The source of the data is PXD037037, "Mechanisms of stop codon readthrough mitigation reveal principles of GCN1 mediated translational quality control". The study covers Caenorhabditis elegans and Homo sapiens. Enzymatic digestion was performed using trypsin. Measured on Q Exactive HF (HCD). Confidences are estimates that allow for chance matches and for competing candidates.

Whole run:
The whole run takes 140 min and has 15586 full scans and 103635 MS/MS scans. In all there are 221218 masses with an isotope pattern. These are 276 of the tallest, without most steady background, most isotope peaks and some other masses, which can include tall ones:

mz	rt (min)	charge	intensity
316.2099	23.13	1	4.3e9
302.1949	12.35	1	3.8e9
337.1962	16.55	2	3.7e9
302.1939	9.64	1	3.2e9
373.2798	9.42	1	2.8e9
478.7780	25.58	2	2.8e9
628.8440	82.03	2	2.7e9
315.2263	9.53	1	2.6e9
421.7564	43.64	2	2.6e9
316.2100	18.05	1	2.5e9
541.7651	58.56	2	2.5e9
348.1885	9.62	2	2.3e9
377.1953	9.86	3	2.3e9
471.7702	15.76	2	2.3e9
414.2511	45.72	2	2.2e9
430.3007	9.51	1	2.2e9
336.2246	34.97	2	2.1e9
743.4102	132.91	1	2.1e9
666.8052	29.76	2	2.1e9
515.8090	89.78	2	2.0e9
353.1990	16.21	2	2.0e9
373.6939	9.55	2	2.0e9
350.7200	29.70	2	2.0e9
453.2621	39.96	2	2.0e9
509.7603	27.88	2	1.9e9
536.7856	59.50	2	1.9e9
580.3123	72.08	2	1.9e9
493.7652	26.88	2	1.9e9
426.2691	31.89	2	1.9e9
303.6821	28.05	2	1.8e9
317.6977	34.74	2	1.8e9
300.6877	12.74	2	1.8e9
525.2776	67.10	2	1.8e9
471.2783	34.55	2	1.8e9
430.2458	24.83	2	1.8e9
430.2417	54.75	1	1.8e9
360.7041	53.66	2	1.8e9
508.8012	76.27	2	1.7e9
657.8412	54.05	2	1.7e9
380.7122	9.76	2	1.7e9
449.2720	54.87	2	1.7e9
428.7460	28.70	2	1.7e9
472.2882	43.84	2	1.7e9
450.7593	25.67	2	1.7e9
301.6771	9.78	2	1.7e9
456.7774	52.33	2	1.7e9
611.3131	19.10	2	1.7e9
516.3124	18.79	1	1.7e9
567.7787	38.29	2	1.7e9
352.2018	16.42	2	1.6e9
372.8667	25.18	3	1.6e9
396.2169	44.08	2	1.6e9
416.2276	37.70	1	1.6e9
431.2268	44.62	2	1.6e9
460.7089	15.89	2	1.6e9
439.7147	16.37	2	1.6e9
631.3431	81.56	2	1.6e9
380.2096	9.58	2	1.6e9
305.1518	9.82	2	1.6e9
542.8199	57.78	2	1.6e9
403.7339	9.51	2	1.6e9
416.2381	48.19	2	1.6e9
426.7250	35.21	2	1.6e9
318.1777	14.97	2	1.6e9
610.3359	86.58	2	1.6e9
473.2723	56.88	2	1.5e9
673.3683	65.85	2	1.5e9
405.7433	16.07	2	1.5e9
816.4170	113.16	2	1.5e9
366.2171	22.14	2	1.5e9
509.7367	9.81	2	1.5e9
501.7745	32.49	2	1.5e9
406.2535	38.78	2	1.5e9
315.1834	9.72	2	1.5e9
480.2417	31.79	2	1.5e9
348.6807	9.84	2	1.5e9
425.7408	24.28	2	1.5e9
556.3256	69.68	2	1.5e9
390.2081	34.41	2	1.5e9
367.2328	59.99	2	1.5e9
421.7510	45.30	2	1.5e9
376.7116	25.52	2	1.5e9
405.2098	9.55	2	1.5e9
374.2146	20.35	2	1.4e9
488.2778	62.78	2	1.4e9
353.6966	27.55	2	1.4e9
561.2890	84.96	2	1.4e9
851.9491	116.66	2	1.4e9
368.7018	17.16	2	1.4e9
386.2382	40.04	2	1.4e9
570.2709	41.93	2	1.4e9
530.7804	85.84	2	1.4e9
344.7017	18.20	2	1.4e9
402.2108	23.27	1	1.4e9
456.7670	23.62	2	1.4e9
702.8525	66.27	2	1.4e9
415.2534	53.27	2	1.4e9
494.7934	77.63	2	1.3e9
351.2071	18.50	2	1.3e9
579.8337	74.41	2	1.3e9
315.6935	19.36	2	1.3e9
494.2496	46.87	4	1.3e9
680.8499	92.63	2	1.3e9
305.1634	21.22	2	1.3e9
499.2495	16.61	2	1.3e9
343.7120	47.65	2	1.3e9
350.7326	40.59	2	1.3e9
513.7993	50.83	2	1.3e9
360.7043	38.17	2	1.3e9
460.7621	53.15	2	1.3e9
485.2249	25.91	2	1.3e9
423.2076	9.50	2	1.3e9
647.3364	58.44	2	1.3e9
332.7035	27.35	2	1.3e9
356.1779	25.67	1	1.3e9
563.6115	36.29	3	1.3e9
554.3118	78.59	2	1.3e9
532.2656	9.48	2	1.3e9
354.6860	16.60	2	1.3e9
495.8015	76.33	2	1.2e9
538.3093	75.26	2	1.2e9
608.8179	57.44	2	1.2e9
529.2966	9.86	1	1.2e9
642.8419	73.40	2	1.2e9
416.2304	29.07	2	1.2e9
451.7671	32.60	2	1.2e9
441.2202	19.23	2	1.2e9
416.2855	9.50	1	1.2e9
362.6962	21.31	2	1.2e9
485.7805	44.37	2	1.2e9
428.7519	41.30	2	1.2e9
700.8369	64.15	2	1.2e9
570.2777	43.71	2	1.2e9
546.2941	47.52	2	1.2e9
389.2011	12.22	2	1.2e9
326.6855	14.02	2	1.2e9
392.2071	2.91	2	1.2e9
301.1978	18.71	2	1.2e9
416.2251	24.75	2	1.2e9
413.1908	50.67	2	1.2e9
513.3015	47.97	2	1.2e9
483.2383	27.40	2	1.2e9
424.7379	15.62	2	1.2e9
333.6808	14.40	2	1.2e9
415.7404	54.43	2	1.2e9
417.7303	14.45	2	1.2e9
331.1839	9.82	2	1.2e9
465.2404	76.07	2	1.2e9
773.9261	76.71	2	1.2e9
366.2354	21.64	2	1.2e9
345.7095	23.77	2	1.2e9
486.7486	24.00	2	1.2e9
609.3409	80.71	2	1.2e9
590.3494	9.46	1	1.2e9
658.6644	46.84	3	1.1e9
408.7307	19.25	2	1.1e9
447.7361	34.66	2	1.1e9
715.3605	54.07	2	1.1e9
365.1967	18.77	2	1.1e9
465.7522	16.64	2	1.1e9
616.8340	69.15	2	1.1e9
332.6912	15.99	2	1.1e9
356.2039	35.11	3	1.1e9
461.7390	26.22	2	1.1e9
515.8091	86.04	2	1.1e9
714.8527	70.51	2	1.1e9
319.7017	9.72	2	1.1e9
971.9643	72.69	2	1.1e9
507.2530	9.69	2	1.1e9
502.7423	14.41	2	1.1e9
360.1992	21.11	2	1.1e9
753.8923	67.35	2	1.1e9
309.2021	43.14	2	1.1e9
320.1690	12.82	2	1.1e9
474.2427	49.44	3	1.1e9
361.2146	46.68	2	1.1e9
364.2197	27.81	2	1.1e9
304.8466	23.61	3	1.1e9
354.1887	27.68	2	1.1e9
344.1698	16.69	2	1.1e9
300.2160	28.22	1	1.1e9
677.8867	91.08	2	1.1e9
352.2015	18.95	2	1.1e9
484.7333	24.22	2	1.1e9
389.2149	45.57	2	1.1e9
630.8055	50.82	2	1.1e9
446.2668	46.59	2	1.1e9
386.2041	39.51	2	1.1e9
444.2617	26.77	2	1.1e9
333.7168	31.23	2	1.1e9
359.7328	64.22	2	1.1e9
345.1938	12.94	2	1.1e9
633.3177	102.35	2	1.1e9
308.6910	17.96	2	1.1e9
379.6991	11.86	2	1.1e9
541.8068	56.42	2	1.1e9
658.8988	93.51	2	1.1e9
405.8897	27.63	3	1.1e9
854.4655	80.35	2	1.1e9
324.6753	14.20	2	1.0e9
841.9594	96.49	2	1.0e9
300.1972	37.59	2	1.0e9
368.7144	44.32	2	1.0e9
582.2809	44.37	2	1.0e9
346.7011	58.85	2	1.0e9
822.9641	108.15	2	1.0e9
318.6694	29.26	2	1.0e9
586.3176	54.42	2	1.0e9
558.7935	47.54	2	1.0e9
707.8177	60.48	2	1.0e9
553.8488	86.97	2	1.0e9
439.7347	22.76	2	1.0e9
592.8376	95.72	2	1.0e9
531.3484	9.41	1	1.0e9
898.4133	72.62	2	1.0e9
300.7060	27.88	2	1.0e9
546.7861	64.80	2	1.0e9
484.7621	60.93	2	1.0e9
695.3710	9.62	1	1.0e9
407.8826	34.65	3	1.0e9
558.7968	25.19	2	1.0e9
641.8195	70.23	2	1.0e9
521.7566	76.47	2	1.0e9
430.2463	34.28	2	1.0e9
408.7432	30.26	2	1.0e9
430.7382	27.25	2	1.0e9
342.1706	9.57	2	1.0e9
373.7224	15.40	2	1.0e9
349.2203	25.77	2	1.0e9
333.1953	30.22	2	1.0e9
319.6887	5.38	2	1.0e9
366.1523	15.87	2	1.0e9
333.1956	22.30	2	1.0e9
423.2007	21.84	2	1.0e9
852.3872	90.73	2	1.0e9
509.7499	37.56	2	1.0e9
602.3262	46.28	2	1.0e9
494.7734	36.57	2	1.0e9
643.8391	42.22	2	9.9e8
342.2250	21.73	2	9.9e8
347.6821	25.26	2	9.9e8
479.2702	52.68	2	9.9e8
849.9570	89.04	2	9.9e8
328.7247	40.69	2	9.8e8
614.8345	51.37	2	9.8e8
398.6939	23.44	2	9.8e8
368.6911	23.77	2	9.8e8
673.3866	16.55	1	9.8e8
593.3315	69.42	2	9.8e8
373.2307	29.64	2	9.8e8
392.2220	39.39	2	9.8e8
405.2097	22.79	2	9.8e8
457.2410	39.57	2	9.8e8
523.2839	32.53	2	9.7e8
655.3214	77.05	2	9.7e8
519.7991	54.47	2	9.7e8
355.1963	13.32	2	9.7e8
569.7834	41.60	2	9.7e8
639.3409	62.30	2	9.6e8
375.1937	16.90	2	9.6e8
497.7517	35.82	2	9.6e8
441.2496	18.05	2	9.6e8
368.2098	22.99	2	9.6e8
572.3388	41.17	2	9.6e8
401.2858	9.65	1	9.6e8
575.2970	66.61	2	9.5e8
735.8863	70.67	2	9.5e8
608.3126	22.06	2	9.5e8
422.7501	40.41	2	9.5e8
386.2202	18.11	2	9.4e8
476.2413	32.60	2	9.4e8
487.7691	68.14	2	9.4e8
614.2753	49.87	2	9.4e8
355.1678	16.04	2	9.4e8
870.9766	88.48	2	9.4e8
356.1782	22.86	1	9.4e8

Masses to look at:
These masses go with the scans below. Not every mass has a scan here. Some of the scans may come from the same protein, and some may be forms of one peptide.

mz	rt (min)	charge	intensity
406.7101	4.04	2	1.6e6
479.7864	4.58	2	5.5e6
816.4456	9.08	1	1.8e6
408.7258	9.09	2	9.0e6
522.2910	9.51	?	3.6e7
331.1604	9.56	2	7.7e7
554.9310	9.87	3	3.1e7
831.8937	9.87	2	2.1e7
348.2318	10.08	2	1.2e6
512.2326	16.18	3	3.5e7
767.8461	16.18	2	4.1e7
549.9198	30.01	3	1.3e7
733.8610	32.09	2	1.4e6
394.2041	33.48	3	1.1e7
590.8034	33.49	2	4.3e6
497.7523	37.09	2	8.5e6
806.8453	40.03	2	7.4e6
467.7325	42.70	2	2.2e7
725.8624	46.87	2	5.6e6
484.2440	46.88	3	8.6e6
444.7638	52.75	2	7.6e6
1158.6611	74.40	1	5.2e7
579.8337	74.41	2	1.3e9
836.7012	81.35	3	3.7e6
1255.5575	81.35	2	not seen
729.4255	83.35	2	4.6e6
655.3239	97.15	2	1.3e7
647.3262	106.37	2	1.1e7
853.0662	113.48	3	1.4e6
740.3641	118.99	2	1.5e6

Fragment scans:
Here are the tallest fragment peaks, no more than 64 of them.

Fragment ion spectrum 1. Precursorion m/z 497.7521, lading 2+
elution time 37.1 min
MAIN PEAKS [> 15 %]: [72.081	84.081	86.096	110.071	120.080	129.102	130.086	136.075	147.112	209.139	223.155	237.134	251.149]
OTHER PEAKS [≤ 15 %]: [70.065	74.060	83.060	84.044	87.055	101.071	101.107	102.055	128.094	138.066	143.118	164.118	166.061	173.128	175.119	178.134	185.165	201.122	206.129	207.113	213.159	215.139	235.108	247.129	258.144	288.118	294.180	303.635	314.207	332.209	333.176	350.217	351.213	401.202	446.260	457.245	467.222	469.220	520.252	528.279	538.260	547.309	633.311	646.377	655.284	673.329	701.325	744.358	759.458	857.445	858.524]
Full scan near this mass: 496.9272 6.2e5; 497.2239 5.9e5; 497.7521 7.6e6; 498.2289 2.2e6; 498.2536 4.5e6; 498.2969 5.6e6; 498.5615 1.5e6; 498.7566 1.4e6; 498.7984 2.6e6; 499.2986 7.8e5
Identified fragments: 147.112 [y1 +K] | 294.180 [y2 +F] | 457.245 [y3 +Y] | 528.279 [y4 +A] | 744.358 [y6 +TD] | 857.445 [y7 +L] | 251.149 [b2 +HL] | 467.222 [b4 +TD] | 538.260 [b5 +A] | 701.325 [b6 +Y] | 129.102 [y1-18] | 130.086 [y1-17] | 520.252 [b5-18] | 223.155 [a2] | 673.329 [a6] | 207.113 [int AY-28] | 215.139 [int LT] | 235.108 [int AY] | 288.118 [int TDA] | 401.202 [int LTDA] | 74.060 [imm(T)] | 84.081 [imm(K-17)] | 86.096 [imm(L/I)] | 101.107 [imm(K)] | 110.071 [imm(H)] | 120.080 [imm(F)] | 136.075 [imm(Y)]
Proposed peptide: HLTDAYFK - 99%
Protein: Large ribosomal subunit protein eL6 (RPL6, Q02878, Homo sapiens)
Probable second peptide in the scan: HVLVTLGEK [z=2] - 237.134 [b2] | 333.176 [y3] | 350.217 [b3] | 446.260 [y4] | 547.309 [y5] | 646.377 [y6] | 759.458 [y7] | 858.524 [y8]

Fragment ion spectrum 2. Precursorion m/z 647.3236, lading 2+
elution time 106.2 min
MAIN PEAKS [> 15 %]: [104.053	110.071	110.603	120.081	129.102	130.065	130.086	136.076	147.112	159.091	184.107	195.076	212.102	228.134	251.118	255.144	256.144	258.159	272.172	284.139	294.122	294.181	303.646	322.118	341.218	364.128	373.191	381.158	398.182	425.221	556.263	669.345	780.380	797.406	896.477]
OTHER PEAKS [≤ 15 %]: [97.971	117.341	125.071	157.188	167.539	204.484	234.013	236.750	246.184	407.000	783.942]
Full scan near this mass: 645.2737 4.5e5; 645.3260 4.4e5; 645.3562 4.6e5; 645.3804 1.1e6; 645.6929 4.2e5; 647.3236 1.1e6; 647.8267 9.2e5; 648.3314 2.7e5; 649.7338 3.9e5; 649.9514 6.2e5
Identified fragments: 147.112 [y1 +K] | 294.181 [y2 +F] | 425.221 [y3 +M] | 556.263 [y4 +M] | 669.345 [y5 +I] | 797.406 [y6 +Q] | 896.477 [y7 +V] | 212.102 [b2 +NP] | 398.182 [b3 +W] | 129.102 [y1-18] | 130.086 [y1-17] | 780.380 [y6-17] | 195.076 [b2-17] | 381.158 [b3-17] | 184.107 [a2] | 228.134 [int VQ] | 256.144 [int PW-28] | 284.139 [int PW] | 341.218 [int VQI] | 373.191 [int QIM] | 104.053 [imm(M)] | 120.081 [imm(F)] | 159.091 [imm(W)]
Proposed peptide: NPWVQIMMFK - 99%
Protein: Small ribosomal subunit protein mS25 (MRPS25, P82663, Homo sapiens)

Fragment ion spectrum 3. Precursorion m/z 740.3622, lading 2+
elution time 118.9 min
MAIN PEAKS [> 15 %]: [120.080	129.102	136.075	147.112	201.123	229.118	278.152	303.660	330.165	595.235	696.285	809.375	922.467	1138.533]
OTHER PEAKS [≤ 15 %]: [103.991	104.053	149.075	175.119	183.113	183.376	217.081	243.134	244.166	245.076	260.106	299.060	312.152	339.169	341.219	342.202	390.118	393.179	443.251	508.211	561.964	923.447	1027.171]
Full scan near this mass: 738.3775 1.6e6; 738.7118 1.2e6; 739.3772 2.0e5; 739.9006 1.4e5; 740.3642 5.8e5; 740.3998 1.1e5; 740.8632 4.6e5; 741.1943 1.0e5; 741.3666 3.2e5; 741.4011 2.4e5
Identified fragments: 147.112 [y1 +K] | 278.152 [y2 +M] | 393.179 [y3 +D] | 508.211 [y4 +D] | 595.235 [y5 +S] | 696.285 [y6 +T] | 809.375 [y7 +L] | 922.467 [y8 +L] | 1138.533 [y10 +SE] | 229.118 [b2 +DI] | 342.202 [b3 +I] | 129.102 [y1-18] | 201.123 [a2] | 217.081 [int SE] | 243.134 [int EL] | 312.152 [int ISE-18] | 330.165 [int ISE] | 443.251 [int IISE] | 104.053 [imm(M)]
Proposed peptide: DIISELLTSDDMK - 99%
Protein: FAST kinase domain-containing protein 2, mitochondrial (FASTKD2, Q9NYY8, Homo sapiens)

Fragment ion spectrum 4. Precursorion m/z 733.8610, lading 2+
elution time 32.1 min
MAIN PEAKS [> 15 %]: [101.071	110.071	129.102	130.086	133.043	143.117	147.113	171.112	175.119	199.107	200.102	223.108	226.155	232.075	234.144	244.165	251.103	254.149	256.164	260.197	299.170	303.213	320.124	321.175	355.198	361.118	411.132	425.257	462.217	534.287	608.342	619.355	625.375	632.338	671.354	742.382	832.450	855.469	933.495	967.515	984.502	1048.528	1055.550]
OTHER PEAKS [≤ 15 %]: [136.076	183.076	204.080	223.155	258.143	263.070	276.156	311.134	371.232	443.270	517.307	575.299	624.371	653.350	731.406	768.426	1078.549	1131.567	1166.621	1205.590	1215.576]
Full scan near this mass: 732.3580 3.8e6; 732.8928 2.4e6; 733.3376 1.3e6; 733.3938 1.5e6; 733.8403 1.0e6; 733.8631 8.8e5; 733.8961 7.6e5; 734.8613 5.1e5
Identified fragments: 175.119 [y1 +R] | 303.213 [y2 +K] | 517.307 [y4 +VD] | 632.338 [y5 +D] | 731.406 [y6 +V] | 832.450 [y7 +T] | 933.495 [y8 +T] | 1048.528 [y9 +D] | 1131.567 [y10-64] | 254.149 [b3-18] | 355.198 [b4-64] | 244.165 [a3]
Proposed peptide: GTIM[Oxidation]DTTVDVDKR - 98%
Protein: Dehydrogenase/reductase SDR family member 7B (DHRS7B, Q6IAN0, Homo sapiens)
Probable second peptide in the scan: SYC[Carbamidomethyl]AEIAHNVSSK [z=2] - 147.113 [y1] | 234.144 [y2] | 251.103 [b2] | 321.175 [y3] | 411.132 [b3] | 534.287 [y5] | 742.382 [y7] | 855.469 [y8] | 1055.550 [y10] | 1215.576 [y11]

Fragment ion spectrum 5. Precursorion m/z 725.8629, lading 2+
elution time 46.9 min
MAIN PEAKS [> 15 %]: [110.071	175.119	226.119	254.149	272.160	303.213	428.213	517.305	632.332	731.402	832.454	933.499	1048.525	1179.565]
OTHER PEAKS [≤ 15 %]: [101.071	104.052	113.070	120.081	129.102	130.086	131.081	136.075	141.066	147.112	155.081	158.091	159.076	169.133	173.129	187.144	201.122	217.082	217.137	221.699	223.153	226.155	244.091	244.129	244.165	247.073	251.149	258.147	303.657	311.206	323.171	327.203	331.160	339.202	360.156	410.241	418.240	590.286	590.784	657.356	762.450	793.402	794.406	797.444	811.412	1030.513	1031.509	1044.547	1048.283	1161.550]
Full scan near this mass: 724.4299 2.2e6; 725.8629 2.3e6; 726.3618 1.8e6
Compared with scan 4, this peptide measures about 16.00 Da lighter. Shared peaks include that scan's y1, y2, y4, y5, y6, y7, y8 and y9.
Identified fragments: 175.119 [y1 +R] | 303.213 [y2 +K] | 418.240 [y3 +D] | 517.305 [y4 +V] | 632.332 [y5 +D] | 731.402 [y6 +V] | 832.454 [y7 +T] | 933.499 [y8 +T] | 1048.525 [y9 +D] | 1179.565 [y10 +M] | 590.286 [y10(2+)] | 159.076 [b2 +GT] | 272.160 [b3 +I] | 158.091 [y1-17] | 1030.513 [y9-18] | 1161.550 [y10-18] | 141.066 [b2-18] | 254.149 [b3-18] | 131.081 [a2] | 244.165 [a3] | 173.129 [int TV-28] | 201.122 [int TV] | 217.082 [int DT] | 244.129 [int DK] | 247.073 [int MD] | 360.156 [int IMD] | 104.052 [imm(M)] | 590.784 [y10(2+) iso1]
Proposed peptide: GTIMDTTVDVDKR - 99%
Protein: Dehydrogenase/reductase SDR family member 7B (DHRS7B, Q6IAN0, Homo sapiens)

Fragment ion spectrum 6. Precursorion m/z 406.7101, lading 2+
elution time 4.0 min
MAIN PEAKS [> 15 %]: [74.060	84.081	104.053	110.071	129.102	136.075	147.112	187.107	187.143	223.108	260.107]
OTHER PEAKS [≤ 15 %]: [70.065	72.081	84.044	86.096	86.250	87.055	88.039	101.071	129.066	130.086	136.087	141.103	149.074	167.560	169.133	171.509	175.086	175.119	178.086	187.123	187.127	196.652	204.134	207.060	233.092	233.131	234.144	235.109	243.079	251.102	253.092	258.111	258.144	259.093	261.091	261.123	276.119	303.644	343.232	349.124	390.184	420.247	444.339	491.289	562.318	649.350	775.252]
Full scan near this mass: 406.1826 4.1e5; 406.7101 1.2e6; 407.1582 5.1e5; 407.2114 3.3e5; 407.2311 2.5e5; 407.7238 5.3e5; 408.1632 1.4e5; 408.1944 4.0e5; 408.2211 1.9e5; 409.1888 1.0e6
Identified fragments: 147.112 [y1 +K] | 234.144 [y2 +S] | 420.247 [y3 +K[Carboxymethyl]] | 562.318 [y5 +AA] | 649.350 [y6 +S] | 251.102 [b2 +YS] | 129.102 [y1-18] | 130.086 [y1-17] | 233.092 [b2-18] | 223.108 [a2] | 84.081 [imm(K-17)] | 136.075 [imm(Y)]
Proposed peptide: YSAAK[Carboxymethyl]SK - 75% / none of these - 25%
Protein: Large ribosomal subunit protein eL6 (RPL6, Q02878, Homo sapiens), if the peptide is right

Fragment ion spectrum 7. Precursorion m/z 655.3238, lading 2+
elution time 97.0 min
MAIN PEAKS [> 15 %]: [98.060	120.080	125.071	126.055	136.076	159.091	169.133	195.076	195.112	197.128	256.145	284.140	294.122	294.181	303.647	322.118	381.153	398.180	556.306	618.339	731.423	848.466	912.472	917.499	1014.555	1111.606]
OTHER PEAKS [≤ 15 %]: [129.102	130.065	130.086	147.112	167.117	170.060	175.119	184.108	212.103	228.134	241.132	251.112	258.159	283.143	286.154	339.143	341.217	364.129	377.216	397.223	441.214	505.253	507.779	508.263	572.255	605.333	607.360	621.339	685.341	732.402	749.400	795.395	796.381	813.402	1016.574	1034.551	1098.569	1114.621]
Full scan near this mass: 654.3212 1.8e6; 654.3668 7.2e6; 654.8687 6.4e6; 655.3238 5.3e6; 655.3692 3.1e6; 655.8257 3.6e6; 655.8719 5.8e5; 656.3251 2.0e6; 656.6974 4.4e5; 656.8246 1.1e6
Relative to scan 2, the neutral mass is about 16.00 Da heavier. Shared peaks include that scan's b2, b3, y1 and y2. Shifted by that mass: that scan's y3 to 441.214, y4 to 572.255, y5 to 685.341, y6 to 813.402, y7 to 912.472.
Identified fragments: 147.112 [y1 +K] | 294.181 [y2 +F] | 441.214 [y3 +M[Oxidation]] | 572.255 [y4 +M] | 685.341 [y5 +I] | 813.402 [y6 +Q] | 912.472 [y7 +V] | 1098.569 [y8 +W] | 212.103 [b2 +NP] | 398.180 [b3 +W] | 129.102 [y1-18] | 130.086 [y1-17] | 377.216 [y3-64] | 621.339 [y5-64] | 749.400 [y6-64] | 796.381 [y6-17] | 848.466 [y7-64] | 1034.551 [y8-64] | 195.076 [b2-17] | 381.153 [b3-17] | 184.108 [a2] | 341.217 [int VQI] | 120.080 [imm(F)] | 159.091 [imm(W)]
Proposed peptide: NPWVQIMM[Oxidation]FK - 90% / NPWVQIM[Oxidation]MFK - 5%
Protein: Small ribosomal subunit protein mS25 (MRPS25, P82663, Homo sapiens)
Probable second peptide in the scan: VPPPWLIAMQR [z=2] - 175.119 [y1] | 197.128 [b2] | 505.253 [y4] | 618.339 [y5] | 731.423 [y6] | 917.499 [y7] | 1014.555 [y8] | 1111.606 [y9]

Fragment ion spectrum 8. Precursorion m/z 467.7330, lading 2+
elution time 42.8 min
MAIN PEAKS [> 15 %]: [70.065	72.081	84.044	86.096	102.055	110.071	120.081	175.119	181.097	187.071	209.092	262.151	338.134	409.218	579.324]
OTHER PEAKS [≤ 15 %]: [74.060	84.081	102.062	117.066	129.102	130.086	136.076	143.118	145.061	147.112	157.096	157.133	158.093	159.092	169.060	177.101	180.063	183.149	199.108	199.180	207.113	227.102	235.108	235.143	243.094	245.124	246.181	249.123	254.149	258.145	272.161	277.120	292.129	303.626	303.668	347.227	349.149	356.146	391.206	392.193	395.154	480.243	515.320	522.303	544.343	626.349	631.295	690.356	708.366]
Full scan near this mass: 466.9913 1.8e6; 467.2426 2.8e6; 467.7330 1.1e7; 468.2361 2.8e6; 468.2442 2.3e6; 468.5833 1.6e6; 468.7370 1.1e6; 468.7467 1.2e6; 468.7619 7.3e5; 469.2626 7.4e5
Identified fragments: 175.119 [y1 +R] | 262.151 [y2 +S] | 409.218 [y3 +F] | 522.303 [y4 +I] | 579.324 [y5 +G] | 708.366 [y6 +E] | 227.102 [b2 +EP] | 356.146 [b3 +E] | 158.093 [y1-17] | 245.124 [y2-17] | 391.206 [y3-18] | 392.193 [y3-17] | 690.356 [y6-18] | 209.092 [b2-18] | 338.134 [b3-18] | 395.154 [b4-18] | 102.055 [a1] | 199.108 [a2] | 169.060 [int EG-18] | 187.071 [int EG] | 207.113 [int FS-28] | 235.108 [int FS] | 70.065 [imm(P)] | 84.044 [imm(E-18)] | 86.096 [imm(L/I)] | 120.081 [imm(F)]
Proposed peptide: EPEGIFSR - 99%
Protein: Large ribosomal subunit protein bL20m (MRPL20, Q9BYC9, Homo sapiens)

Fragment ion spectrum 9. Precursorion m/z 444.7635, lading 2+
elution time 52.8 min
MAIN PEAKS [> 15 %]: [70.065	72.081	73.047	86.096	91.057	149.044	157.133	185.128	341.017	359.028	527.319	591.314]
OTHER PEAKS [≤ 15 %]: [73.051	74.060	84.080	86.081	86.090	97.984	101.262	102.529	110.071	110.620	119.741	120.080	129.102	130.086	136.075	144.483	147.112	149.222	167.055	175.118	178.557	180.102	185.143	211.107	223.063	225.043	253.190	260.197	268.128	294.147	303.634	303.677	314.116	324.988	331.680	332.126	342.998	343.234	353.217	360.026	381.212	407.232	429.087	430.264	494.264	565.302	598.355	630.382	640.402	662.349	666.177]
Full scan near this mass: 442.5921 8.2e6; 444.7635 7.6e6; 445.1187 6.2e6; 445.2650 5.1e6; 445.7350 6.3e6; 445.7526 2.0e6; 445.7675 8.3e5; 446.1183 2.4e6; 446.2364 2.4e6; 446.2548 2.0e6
Identified fragments: 147.112 [y1 +K] | 260.197 [y2 +I] | 407.232 [y3 +M[Oxidation]] | 494.264 [y4 +S] | 591.314 [y5 +P] | 185.128 [b2 +AL] | 129.102 [y1-18] | 130.086 [y1-17] | 343.234 [y3-64] | 430.264 [y4-64] | 527.319 [y5-64] | 640.402 [y6-64] | 157.133 [a2] | 314.116 [int PSM[Oxidation]-18] | 332.126 [int PSM[Oxidation]] | 70.065 [imm(P)] | 84.080 [imm(K-17)] | 86.096 [imm(L/I)]
Proposed peptide: ALLPSM[Oxidation]IK - 99%
Protein: Dehydrogenase/reductase SDR family member 7B (DHRS7B, Q6IAN0, Homo sapiens)

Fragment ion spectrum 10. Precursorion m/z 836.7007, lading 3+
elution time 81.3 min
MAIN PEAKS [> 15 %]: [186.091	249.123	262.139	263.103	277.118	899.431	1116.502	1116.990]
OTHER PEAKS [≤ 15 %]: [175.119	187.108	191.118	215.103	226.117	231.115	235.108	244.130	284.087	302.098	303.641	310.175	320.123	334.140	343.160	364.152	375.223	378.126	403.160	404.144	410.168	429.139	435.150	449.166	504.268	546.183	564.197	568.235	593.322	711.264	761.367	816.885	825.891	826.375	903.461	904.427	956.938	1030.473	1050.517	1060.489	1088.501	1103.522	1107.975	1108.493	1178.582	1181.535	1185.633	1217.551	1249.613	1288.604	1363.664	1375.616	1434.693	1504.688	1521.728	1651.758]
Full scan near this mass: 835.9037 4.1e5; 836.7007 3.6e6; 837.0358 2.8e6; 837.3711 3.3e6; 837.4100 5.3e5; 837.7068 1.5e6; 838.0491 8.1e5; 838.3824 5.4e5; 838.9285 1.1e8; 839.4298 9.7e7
Identified fragments: 262.139 [y2 +DK] | 375.223 [y3 +L] | 504.268 [y4 +E] | 903.461 [y7 +NRE] | 1050.517 [y8 +F] | 1178.582 [y9 +Q] | 1249.613 [y10 +A] | 1363.664 [y11 +N] | 1434.693 [y12 +A] | 1521.728 [y13 +S] | 761.367 [y13(2+)] | 825.891 [y14(2+) +E] | 899.431 [y15(2+) +F] | 956.938 [y16(2+) +D] | 1030.473 [y17(2+) +F] | 1116.502 [y19(2+) +GD] | 277.118 [b2 +FE] | 334.140 [b3 +G] | 449.166 [b4 +D] | 711.264 [b6 +FD] | 244.130 [y2-18] | 1504.688 [y13-17] | 816.885 [y14-18(2+)] | 1107.975 [y19-17(2+)] | 249.123 [a2] | 235.108 [int DF-28] | 263.103 [int DF] | 284.087 [int EGD-18] | 302.098 [int EGD] | 320.123 [int GDF] | 364.152 [int FES] | 410.168 [int FDF] | 435.150 [int GDFD]
Proposed peptide: FEGDFDFESANAQFNREELDK - 99%
Protein: Protein LSM14 homolog B (LSM14B, Q9BX40, Homo sapiens)

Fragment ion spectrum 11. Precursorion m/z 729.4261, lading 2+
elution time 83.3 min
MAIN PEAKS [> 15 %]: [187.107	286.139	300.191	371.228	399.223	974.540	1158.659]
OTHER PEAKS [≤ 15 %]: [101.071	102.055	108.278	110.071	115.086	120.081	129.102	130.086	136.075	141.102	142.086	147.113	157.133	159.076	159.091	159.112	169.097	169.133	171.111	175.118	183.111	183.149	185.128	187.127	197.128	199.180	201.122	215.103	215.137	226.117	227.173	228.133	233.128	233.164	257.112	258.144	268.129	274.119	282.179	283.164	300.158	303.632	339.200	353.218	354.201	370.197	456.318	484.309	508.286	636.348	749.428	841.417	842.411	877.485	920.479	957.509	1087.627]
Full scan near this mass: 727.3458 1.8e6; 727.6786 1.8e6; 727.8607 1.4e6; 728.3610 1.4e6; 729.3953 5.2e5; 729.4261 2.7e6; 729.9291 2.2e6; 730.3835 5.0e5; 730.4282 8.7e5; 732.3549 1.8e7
Identified fragments: 175.118 [y1 +R] | 508.286 [y4 +GYL] | 636.348 [y5 +Q] | 749.428 [y6 +L] | 877.485 [y7 +Q] | 974.540 [y8 +P] | 1087.627 [y9 +I] | 1158.659 [y10 +A] | 300.191 [b2 +IK[Carboxymethyl]] | 371.228 [b3 +A] | 484.309 [b4 +I] | 957.509 [y8-17] | 282.179 [b2-18] | 283.164 [b2-17] | 353.218 [b3-18] | 354.201 [b3-17] | 456.318 [a4] | 157.133 [int AI-28] | 185.128 [int AI] | 226.117 [int PQ] | 258.144 [int K[Carboxymethyl]A] | 339.200 [int IPQ] | 101.071 [imm(Q)] | 136.075 [imm(Y)]
Proposed peptide: IK[Carboxymethyl]AIPQLQGYLR - 75% / none of these - 25%
Protein: Large ribosomal subunit protein eL6 (RPL6, Q02878, Homo sapiens), if the peptide is right

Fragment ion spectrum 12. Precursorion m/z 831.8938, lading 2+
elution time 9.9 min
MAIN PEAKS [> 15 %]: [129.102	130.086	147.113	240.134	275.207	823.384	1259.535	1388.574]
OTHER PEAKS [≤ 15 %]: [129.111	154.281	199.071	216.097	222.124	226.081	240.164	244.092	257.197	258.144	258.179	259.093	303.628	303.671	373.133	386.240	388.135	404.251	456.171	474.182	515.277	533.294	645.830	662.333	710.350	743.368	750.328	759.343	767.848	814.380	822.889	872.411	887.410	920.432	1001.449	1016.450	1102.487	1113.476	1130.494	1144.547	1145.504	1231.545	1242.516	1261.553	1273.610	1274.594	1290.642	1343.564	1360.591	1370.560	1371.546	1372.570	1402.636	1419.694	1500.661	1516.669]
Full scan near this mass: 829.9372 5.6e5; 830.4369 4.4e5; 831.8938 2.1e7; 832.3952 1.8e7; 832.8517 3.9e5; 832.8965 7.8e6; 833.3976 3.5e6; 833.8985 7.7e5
Identified fragments: 147.113 [y1 +K] | 275.207 [y2 +K] | 404.251 [y3 +E] | 533.294 [y4 +E] | 662.333 [y5 +E] | 1290.642 [y10] | 645.830 [y10(2+)] | 1419.694 [y11 +E] | 710.350 [y11(2+)] | 244.092 [b2 +NE] | 373.133 [b3 +E] | 474.182 [b4 +T] | 743.368 [b6 +LR] | 872.411 [b7 +E] | 1001.449 [b8 +E] | 1130.494 [b9 +E] | 1259.535 [b10 +E] | 1388.574 [b11 +E] | 1516.669 [b12 +K] | 129.102 [y1-18] | 130.086 [y1-17] | 257.197 [y2-18] | 258.179 [y2-17] | 386.240 [y3-18] | 515.277 [y4-18] | 226.081 [b2-18] | 456.171 [b4-18] | 1113.476 [b9-17] | 1242.516 [b10-17] | 1370.560 [b11-18] | 1371.546 [b11-17] | 750.328 [b12-17(2+)] | 216.097 [a2] | 1231.545 [a10] | 1360.591 [a11] | 822.889 [prec-18(2+)] | 823.384 [prec-17(2+)] | 240.134 [int EK-18] | 258.144 [int EK] | 259.093 [int EE] | 388.135 [int EEE]
Proposed peptide: NEETLREEEEEKK - 99%
Protein: Small ribosomal subunit protein mS25 (MRPS25, P82663, Homo sapiens)

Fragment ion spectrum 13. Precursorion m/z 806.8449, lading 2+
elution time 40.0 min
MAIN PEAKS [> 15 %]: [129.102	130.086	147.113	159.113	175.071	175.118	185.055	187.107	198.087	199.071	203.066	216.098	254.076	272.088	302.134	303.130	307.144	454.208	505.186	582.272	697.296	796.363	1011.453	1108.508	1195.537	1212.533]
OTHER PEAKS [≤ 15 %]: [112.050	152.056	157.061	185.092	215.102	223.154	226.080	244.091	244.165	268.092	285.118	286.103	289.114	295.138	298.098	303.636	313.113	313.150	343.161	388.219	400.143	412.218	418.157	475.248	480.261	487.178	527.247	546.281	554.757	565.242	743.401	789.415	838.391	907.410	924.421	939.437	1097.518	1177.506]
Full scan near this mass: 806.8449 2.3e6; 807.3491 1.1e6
Identified fragments: 147.113 [y1 +K] | 307.144 [y2 +C[Carbamidomethyl]] | 454.208 [y3 +F] | 582.272 [y4 +Q] | 697.296 [y5 +D] | 796.363 [y6 +V] | 924.421 [y7 +Q] | 1011.453 [y8 +S] | 1108.508 [y9 +P] | 554.757 [y9(2+)] | 1195.537 [y10 +S] | 203.066 [b2 +DS] | 418.157 [b4 +SQ] | 505.186 [b5 +S] | 129.102 [y1-18] | 130.086 [y1-17] | 565.242 [y4-17] | 185.055 [b2-18] | 272.088 [b3-18] | 400.143 [b4-18] | 487.178 [b5-18] | 175.071 [a2] | 185.092 [int SP] | 187.107 [int VD-28] | 198.087 [int SQ-18] | 215.102 [int VD] | 216.098 [int SQ] | 244.091 [int DQ] | 285.118 [int SSQ-18] | 295.138 [int QSP-18] | 303.130 [int SSQ] | 313.150 [int QSP] | 343.161 [int QVD] | 412.218 [int PSQV] | 527.247 [int PSQVD]
Proposed peptide: DSSQSPSQVDQFC[Carbamidomethyl]K - 99%
Protein: Ras-related protein Rab-32 (RAB32, Q13637, Homo sapiens)

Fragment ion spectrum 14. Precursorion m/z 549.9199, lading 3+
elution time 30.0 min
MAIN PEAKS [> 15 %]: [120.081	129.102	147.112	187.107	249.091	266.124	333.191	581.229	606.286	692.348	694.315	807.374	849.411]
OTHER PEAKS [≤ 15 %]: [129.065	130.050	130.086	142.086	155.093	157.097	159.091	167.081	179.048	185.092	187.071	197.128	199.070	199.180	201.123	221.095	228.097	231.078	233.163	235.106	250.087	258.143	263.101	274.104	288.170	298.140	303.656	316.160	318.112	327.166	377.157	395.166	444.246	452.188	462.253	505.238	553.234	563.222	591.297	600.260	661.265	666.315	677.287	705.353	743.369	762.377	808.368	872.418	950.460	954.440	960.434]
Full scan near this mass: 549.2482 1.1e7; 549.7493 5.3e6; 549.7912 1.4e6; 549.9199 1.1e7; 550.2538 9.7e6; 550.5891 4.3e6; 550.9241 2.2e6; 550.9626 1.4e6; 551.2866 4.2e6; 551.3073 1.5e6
Identified fragments: 147.112 [y1 +K] | 462.253 [y3 +K[Carboxymethyl]E] | 591.297 [y4 +E] | 692.348 [y5 +T] | 807.374 [y6 +D] | 954.440 [y7 +F] | 266.124 [b2 +HQ] | 395.166 [b3 +E] | 452.188 [b4 +G] | 581.229 [b5 +E] | 694.315 [b6 +I] | 129.102 [y1-18] | 130.086 [y1-17] | 258.143 [y2-18] | 444.246 [y3-18] | 377.157 [b3-18] | 563.222 [b5-18] | 677.287 [b6-17] | 553.234 [a5] | 666.315 [a6] | 187.071 [int EG] | 235.106 [int FD-28] | 263.101 [int FD] | 120.081 [imm(F)]
Proposed peptide: HQEGEIFDTEK[Carboxymethyl]EK - 75% / none of these - 25%
Protein: Large ribosomal subunit protein eL6 (RPL6, Q02878, Homo sapiens), if the peptide is right

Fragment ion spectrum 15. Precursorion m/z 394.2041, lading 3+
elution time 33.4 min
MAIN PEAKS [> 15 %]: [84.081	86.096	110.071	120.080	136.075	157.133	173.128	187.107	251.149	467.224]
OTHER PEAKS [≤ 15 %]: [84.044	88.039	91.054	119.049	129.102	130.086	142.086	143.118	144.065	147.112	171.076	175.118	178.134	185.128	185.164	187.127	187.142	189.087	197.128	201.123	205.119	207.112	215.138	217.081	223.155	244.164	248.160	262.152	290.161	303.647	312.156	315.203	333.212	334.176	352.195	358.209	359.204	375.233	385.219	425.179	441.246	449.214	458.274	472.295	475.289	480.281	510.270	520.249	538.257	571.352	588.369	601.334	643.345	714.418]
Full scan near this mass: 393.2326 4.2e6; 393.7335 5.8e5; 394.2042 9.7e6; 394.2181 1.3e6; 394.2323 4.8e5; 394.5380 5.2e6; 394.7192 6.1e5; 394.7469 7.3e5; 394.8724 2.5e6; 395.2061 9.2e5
Compared with scan 1, this peptide measures about 186.10 Da heavier. The peaks in common include scan 1's b2, b4, b5 and y1. Moved by the same mass: scan 1's y2 to 480.281 (y3 here), y3 to 643.345 (y4 here).
Identified fragments: 147.112 [y1 +K] | 333.212 [y2 +K[Carboxymethyl]] | 480.281 [y3 +F] | 643.345 [y4 +Y] | 251.149 [b2 +HL] | 352.195 [b3 +T] | 467.224 [b4 +D] | 538.257 [b5 +A] | 129.102 [y1-18] | 130.086 [y1-17] | 315.203 [y2-18] | 449.214 [b4-18] | 520.249 [b5-18] | 223.155 [a2] | 187.142 [int LT-28] | 189.087 [int TD-28] | 197.128 [int LT-18] | 215.138 [int LT] | 217.081 [int TD] | 334.176 [int FK[Carboxymethyl]] | 84.081 [imm(K-17)] | 86.096 [imm(L/I)] | 88.039 [imm(D)] | 110.071 [imm(H)] | 120.080 [imm(F)] | 136.075 [imm(Y)]
Proposed peptide: HLTDAYFK[Carboxymethyl]K - 75% / none of these - 25%
Protein: Large ribosomal subunit protein eL6 (RPL6, Q02878, Homo sapiens), if the peptide is right

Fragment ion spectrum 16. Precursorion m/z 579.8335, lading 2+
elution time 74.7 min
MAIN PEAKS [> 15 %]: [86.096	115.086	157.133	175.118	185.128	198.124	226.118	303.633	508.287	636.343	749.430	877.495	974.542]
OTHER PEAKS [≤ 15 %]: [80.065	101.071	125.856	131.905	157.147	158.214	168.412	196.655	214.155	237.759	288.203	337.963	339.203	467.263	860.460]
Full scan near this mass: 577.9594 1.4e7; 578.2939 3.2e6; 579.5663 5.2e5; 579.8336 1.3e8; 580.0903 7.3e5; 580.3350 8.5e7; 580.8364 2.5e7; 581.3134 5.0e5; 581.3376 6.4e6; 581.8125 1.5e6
Identified fragments: 175.118 [y1 +R] | 288.203 [y2 +L] | 508.287 [y4 +GY] | 636.343 [y5 +Q] | 749.430 [y6 +L] | 877.495 [y7 +Q] | 974.542 [y8 +P] | 185.128 [b2 +AI] | 860.460 [y7-17] | 157.133 [a2] | 198.124 [int PQ-28] | 226.118 [int PQ] | 339.203 [int IPQ] | 467.263 [int PQLQ] | 86.096 [imm(L/I)] | 101.071 [imm(Q)]
Proposed peptide: AIPQLQGYLR - 99%
Protein: Large ribosomal subunit protein eL6 (RPL6, Q02878, Homo sapiens)

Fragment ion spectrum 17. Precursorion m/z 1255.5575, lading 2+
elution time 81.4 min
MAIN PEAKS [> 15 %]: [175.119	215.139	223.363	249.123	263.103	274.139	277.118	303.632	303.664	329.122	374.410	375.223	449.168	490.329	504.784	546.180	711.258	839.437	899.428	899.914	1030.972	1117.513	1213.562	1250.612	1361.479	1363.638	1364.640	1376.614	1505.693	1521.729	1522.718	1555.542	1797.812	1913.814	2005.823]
Identified fragments: 375.223 [y3 +LDK] | 1363.638 [y11] | 1521.729 [y13 +SA] | 1797.812 [y15 +FE] | 899.428 [y15(2+)] | 277.118 [b2 +FE] | 449.168 [b4 +GD] | 711.258 [b6 +FD] | 249.123 [a2] | 1364.640 [y11 iso1]
Proposed peptide: FEGDFDFESANAQFNREELDK via the M+2 peak - 70% / FEGDFDFESANAQFN[Deamidated]REELDK via the M+1 peak - 10% / none of these - 20%
Protein: Protein LSM14 homolog B (LSM14B, Q9BX40, Homo sapiens), if the peptide is right

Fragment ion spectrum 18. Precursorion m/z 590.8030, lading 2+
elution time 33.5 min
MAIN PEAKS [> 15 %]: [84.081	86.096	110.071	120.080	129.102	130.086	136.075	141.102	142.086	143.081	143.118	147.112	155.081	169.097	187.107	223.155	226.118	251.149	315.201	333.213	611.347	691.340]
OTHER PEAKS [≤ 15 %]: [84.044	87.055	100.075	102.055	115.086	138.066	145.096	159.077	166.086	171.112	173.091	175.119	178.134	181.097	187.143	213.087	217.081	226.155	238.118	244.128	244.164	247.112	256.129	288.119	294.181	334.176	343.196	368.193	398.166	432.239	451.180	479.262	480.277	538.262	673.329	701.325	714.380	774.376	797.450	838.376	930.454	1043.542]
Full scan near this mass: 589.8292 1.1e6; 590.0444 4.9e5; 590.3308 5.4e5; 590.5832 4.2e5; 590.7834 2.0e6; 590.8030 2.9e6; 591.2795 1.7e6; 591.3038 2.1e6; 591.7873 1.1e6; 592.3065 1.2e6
Compared with scan 1, the neutral mass is about 186.10 Da heavier. Shared peaks include that scan's b2, b5, b6 and y1. Shifted by that mass: that scan's y2 to 480.277 (y3 here), y4 to 714.380 (y5 here), y6 to 930.454 (y7 here), y7 to 1043.542 (y8 here).
Identified fragments: 147.112 [y1 +K] | 333.213 [y2 +K[Carboxymethyl]] | 480.277 [y3 +F] | 714.380 [y5 +AY] | 930.454 [y7 +TD] | 1043.542 [y8 +L] | 251.149 [b2 +HL] | 538.262 [b5 +TDA] | 701.325 [b6 +Y] | 129.102 [y1-18] | 130.086 [y1-17] | 315.201 [y2-18] | 223.155 [a2] | 673.329 [a6] | 217.081 [int TD] | 288.119 [int TDA] | 334.176 [int FK[Carboxymethyl]] | 451.180 [int TDAY] | 84.081 [imm(K-17)] | 86.096 [imm(L/I)] | 110.071 [imm(H)] | 120.080 [imm(F)] | 136.075 [imm(Y)]
Proposed peptide: HLTDAYFK[Carboxymethyl]K - 75% / none of these - 25%
Protein: Large ribosomal subunit protein eL6 (RPL6, Q02878, Homo sapiens), if the peptide is right

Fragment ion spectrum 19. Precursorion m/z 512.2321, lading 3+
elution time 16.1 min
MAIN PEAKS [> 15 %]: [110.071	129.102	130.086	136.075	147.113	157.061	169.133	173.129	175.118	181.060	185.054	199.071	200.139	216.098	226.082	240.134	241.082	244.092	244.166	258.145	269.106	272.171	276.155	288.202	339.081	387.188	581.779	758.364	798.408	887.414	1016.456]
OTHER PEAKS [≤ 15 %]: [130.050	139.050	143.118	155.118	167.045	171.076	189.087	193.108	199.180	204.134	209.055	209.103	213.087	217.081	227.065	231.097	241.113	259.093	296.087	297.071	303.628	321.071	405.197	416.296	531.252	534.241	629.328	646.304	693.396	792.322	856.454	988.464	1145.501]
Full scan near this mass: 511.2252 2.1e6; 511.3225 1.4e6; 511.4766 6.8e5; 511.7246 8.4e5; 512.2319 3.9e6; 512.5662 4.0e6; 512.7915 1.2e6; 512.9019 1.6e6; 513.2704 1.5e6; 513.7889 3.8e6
Compared with scan 12, the neutral mass is about 128.10 Da lighter. Recurring here: scan 12's b2 and y1. Moved by the same mass, divided by the ion's charge: scan 12's y3 to 276.155 (y2 here), y4 to 405.197 (y3 here), y5 to 534.241 (y4 here), y10(2+) to 581.779 (y9(2+) here), y11(2+) to 646.304 (y10(2+) here).
Identified fragments: 147.113 [y1 +K] | 276.155 [y2 +E] | 405.197 [y3 +E] | 534.241 [y4 +E] | 792.322 [y6 +EE] | 531.252 [y8(2+) +LR] | 581.779 [y9(2+) +T] | 646.304 [y10(2+) +E] | 244.092 [b2 +NE] | 129.102 [y1-18] | 130.086 [y1-17] | 258.145 [y2-18] | 387.188 [y3-18] | 226.082 [b2-18] | 227.065 [b2-17] | 216.098 [a2]
Proposed peptide: NEETLREEEEEK - 99%
Protein: Small ribosomal subunit protein mS25 (MRPS25, P82663, Homo sapiens)

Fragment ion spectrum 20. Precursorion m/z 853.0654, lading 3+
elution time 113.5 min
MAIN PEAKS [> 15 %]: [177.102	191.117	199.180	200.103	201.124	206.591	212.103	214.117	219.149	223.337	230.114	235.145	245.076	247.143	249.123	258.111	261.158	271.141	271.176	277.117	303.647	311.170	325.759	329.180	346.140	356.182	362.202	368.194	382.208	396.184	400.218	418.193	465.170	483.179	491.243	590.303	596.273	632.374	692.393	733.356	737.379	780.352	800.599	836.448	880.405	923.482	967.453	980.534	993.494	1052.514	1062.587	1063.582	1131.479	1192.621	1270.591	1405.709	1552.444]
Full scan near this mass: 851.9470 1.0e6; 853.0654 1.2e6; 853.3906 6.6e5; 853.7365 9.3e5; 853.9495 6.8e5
Identified fragments: 261.158 [y2 +NK] | 362.202 [y3 +T] | 491.243 [y4 +E] | 590.303 [y5 +V] | 737.379 [y6 +F] | 836.448 [y7 +V] | 923.482 [y8 +S] | 1052.514 [y9 +E] | 230.114 [b3 +GAT] | 329.180 [b4 +V] | 400.218 [b5 +A] | 212.103 [b3-18] | 311.170 [b4-18] | 382.208 [b5-18]
Proposed peptide: GATVADSLDEQEAAFESVFVETNK - 90%
Protein: Peroxisomal membrane protein PEX13 (PEX13, Q92968, Homo sapiens)

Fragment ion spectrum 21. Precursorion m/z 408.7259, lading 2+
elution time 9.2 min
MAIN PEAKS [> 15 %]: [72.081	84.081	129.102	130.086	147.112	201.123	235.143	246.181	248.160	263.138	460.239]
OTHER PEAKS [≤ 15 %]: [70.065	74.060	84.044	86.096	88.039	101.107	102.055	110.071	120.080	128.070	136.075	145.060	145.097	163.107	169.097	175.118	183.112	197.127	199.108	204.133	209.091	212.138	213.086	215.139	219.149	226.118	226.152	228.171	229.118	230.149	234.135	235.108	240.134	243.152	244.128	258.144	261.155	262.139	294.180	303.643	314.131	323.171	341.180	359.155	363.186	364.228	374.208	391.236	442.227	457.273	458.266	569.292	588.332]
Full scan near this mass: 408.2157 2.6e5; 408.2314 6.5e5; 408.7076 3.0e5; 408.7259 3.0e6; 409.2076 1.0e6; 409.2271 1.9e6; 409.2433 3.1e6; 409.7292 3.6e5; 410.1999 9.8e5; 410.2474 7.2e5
Identified fragments: 147.112 [y1 +K] | 248.160 [y2 +T] | 363.186 [y3 +D] | 460.239 [y4 +P] | 588.332 [y5 +K] | 229.118 [b2 +VE] | 569.292 [b5 +KPD] | 129.102 [y1-18] | 130.086 [y1-17] | 230.149 [y2-18] | 442.227 [y4-18] | 201.123 [a2] | 213.086 [int PD] | 226.152 [int KP] | 240.134 [int EK-18] | 258.144 [int EK] | 314.131 [int PDT] | 341.180 [int KPD] | 70.065 [imm(P)] | 72.081 [imm(V)] | 74.060 [imm(T)] | 84.044 [imm(E-18)] | 84.081 [imm(K-17)] | 88.039 [imm(D)] | 101.107 [imm(K)] | 102.055 [imm(E)]
Proposed peptide: VEKPDTK - 98%
Protein: Large ribosomal subunit protein eL6 (RPL6, Q02878, Homo sapiens)

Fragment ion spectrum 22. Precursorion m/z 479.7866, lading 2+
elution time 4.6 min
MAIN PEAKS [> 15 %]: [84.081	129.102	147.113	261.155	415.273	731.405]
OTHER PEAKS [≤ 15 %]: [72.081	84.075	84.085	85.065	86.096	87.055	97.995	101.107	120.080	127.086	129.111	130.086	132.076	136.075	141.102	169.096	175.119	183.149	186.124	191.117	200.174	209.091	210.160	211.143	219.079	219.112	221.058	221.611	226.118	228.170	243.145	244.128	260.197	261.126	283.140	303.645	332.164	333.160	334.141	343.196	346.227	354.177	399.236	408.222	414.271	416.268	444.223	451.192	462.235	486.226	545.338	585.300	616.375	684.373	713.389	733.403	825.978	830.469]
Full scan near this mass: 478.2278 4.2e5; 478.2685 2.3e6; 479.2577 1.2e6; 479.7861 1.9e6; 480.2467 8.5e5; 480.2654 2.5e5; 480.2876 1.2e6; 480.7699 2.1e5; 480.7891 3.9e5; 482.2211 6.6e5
Identified fragments: 147.113 [y1 +K] | 545.338 [y5] | 616.375 [y6 +A] | 731.405 [y7 +D] | 830.469 [y8 +V] | 228.170 [b2 +KV] | 343.196 [b3 +D] | 713.389 [b7] | 129.102 [y1-18] | 130.086 [y1-17] | 414.271 [y3-17] | 210.160 [b2-18] | 211.143 [b2-17] | 101.107 [a1] | 200.174 [a2] | 399.236 [int GGK[Carbamidomethyl]V] | 72.081 [imm(V)] | 84.081 [imm(K-17)]
Proposed peptide: KVDAGGK[Carbamidomethyl]VK - 60% / none of these - 40%
Protein: Large ribosomal subunit protein eL6 (RPL6, Q02878, Homo sapiens), if the peptide is right

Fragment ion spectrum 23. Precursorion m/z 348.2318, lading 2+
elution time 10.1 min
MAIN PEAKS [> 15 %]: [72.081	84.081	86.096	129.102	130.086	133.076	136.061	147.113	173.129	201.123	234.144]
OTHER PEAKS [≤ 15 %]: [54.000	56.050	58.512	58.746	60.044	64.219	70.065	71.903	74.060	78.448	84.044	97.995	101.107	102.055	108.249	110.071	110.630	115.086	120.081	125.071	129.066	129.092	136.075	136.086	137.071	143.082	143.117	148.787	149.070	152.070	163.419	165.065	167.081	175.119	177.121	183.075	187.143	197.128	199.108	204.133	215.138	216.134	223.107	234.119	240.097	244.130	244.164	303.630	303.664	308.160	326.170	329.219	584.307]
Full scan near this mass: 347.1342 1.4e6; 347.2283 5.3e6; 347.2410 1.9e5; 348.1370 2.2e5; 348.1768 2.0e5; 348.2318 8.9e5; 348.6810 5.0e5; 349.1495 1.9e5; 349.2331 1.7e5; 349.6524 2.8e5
Identified fragments: -
Proposed peptide: unassigned

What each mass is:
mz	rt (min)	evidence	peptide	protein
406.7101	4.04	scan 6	YSAAK[Carboxymethyl]SK (uncertain)	RPL6, if the peptide is right
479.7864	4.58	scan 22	KVDAGGK[Carbamidomethyl]VK (uncertain)	RPL6, if the peptide is right
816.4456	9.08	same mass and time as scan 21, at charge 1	VEKPDTK	RPL6
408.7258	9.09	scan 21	VEKPDTK	RPL6
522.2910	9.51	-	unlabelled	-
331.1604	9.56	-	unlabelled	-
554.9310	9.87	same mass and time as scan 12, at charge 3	NEETLREEEEEKK	MRPS25
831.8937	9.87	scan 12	NEETLREEEEEKK	MRPS25
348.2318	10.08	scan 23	unlabelled	-
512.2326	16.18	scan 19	NEETLREEEEEK	MRPS25
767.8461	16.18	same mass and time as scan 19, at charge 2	NEETLREEEEEK	MRPS25
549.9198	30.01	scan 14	HQEGEIFDTEK[Carboxymethyl]EK (uncertain)	RPL6, if the peptide is right
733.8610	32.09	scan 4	GTIM[Oxidation]DTTVDVDKR	DHRS7B
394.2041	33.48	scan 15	HLTDAYFK[Carboxymethyl]K (uncertain)	RPL6, if the peptide is right
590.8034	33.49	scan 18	HLTDAYFK[Carboxymethyl]K (uncertain)	RPL6, if the peptide is right
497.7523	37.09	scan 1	HLTDAYFK	RPL6
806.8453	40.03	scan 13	DSSQSPSQVDQFC[Carbamidomethyl]K	RAB32
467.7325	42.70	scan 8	EPEGIFSR	MRPL20
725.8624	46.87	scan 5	GTIMDTTVDVDKR	DHRS7B
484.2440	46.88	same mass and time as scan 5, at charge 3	GTIMDTTVDVDKR	DHRS7B
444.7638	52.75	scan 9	ALLPSM[Oxidation]IK	DHRS7B
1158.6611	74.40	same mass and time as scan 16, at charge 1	AIPQLQGYLR	RPL6
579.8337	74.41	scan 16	AIPQLQGYLR	RPL6
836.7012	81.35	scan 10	FEGDFDFESANAQFNREELDK	LSM14B
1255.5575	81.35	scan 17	FEGDFDFESANAQFNREELDK via the M+2 peak (uncertain)	LSM14B, if the peptide is right
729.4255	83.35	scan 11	IK[Carboxymethyl]AIPQLQGYLR (uncertain)	RPL6, if the peptide is right
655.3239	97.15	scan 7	NPWVQIMM[Oxidation]FK (site uncertain)	MRPS25
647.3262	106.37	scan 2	NPWVQIMMFK	MRPS25
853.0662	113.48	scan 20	GATVADSLDEQEAAFESVFVETNK	PEX13
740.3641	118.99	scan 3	DIISELLTSDDMK	FASTKD2

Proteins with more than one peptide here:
- Scans 1, 16 and 21: 3 peptides of Large ribosomal subunit protein eL6 (RPL6, Q02878, Homo sapiens). These scans cover residues 6-12, 211-218 and 263-272 of its 288 residues. Scans 6, 11, 14, 15, 18 and 22 may belong here too.
- Scans 2, 7, 12 and 19: 3 peptides of Small ribosomal subunit protein mS25 (MRPS25, P82663, Homo sapiens). These scans cover residues 59-68 and 109-121 of its 173 residues.
- Scans 4, 5 and 9: 2 peptides of Dehydrogenase/reductase SDR family member 7B (DHRS7B, Q6IAN0, Homo sapiens). These scans cover residues 149-161 and 176-183 of its 325 residues.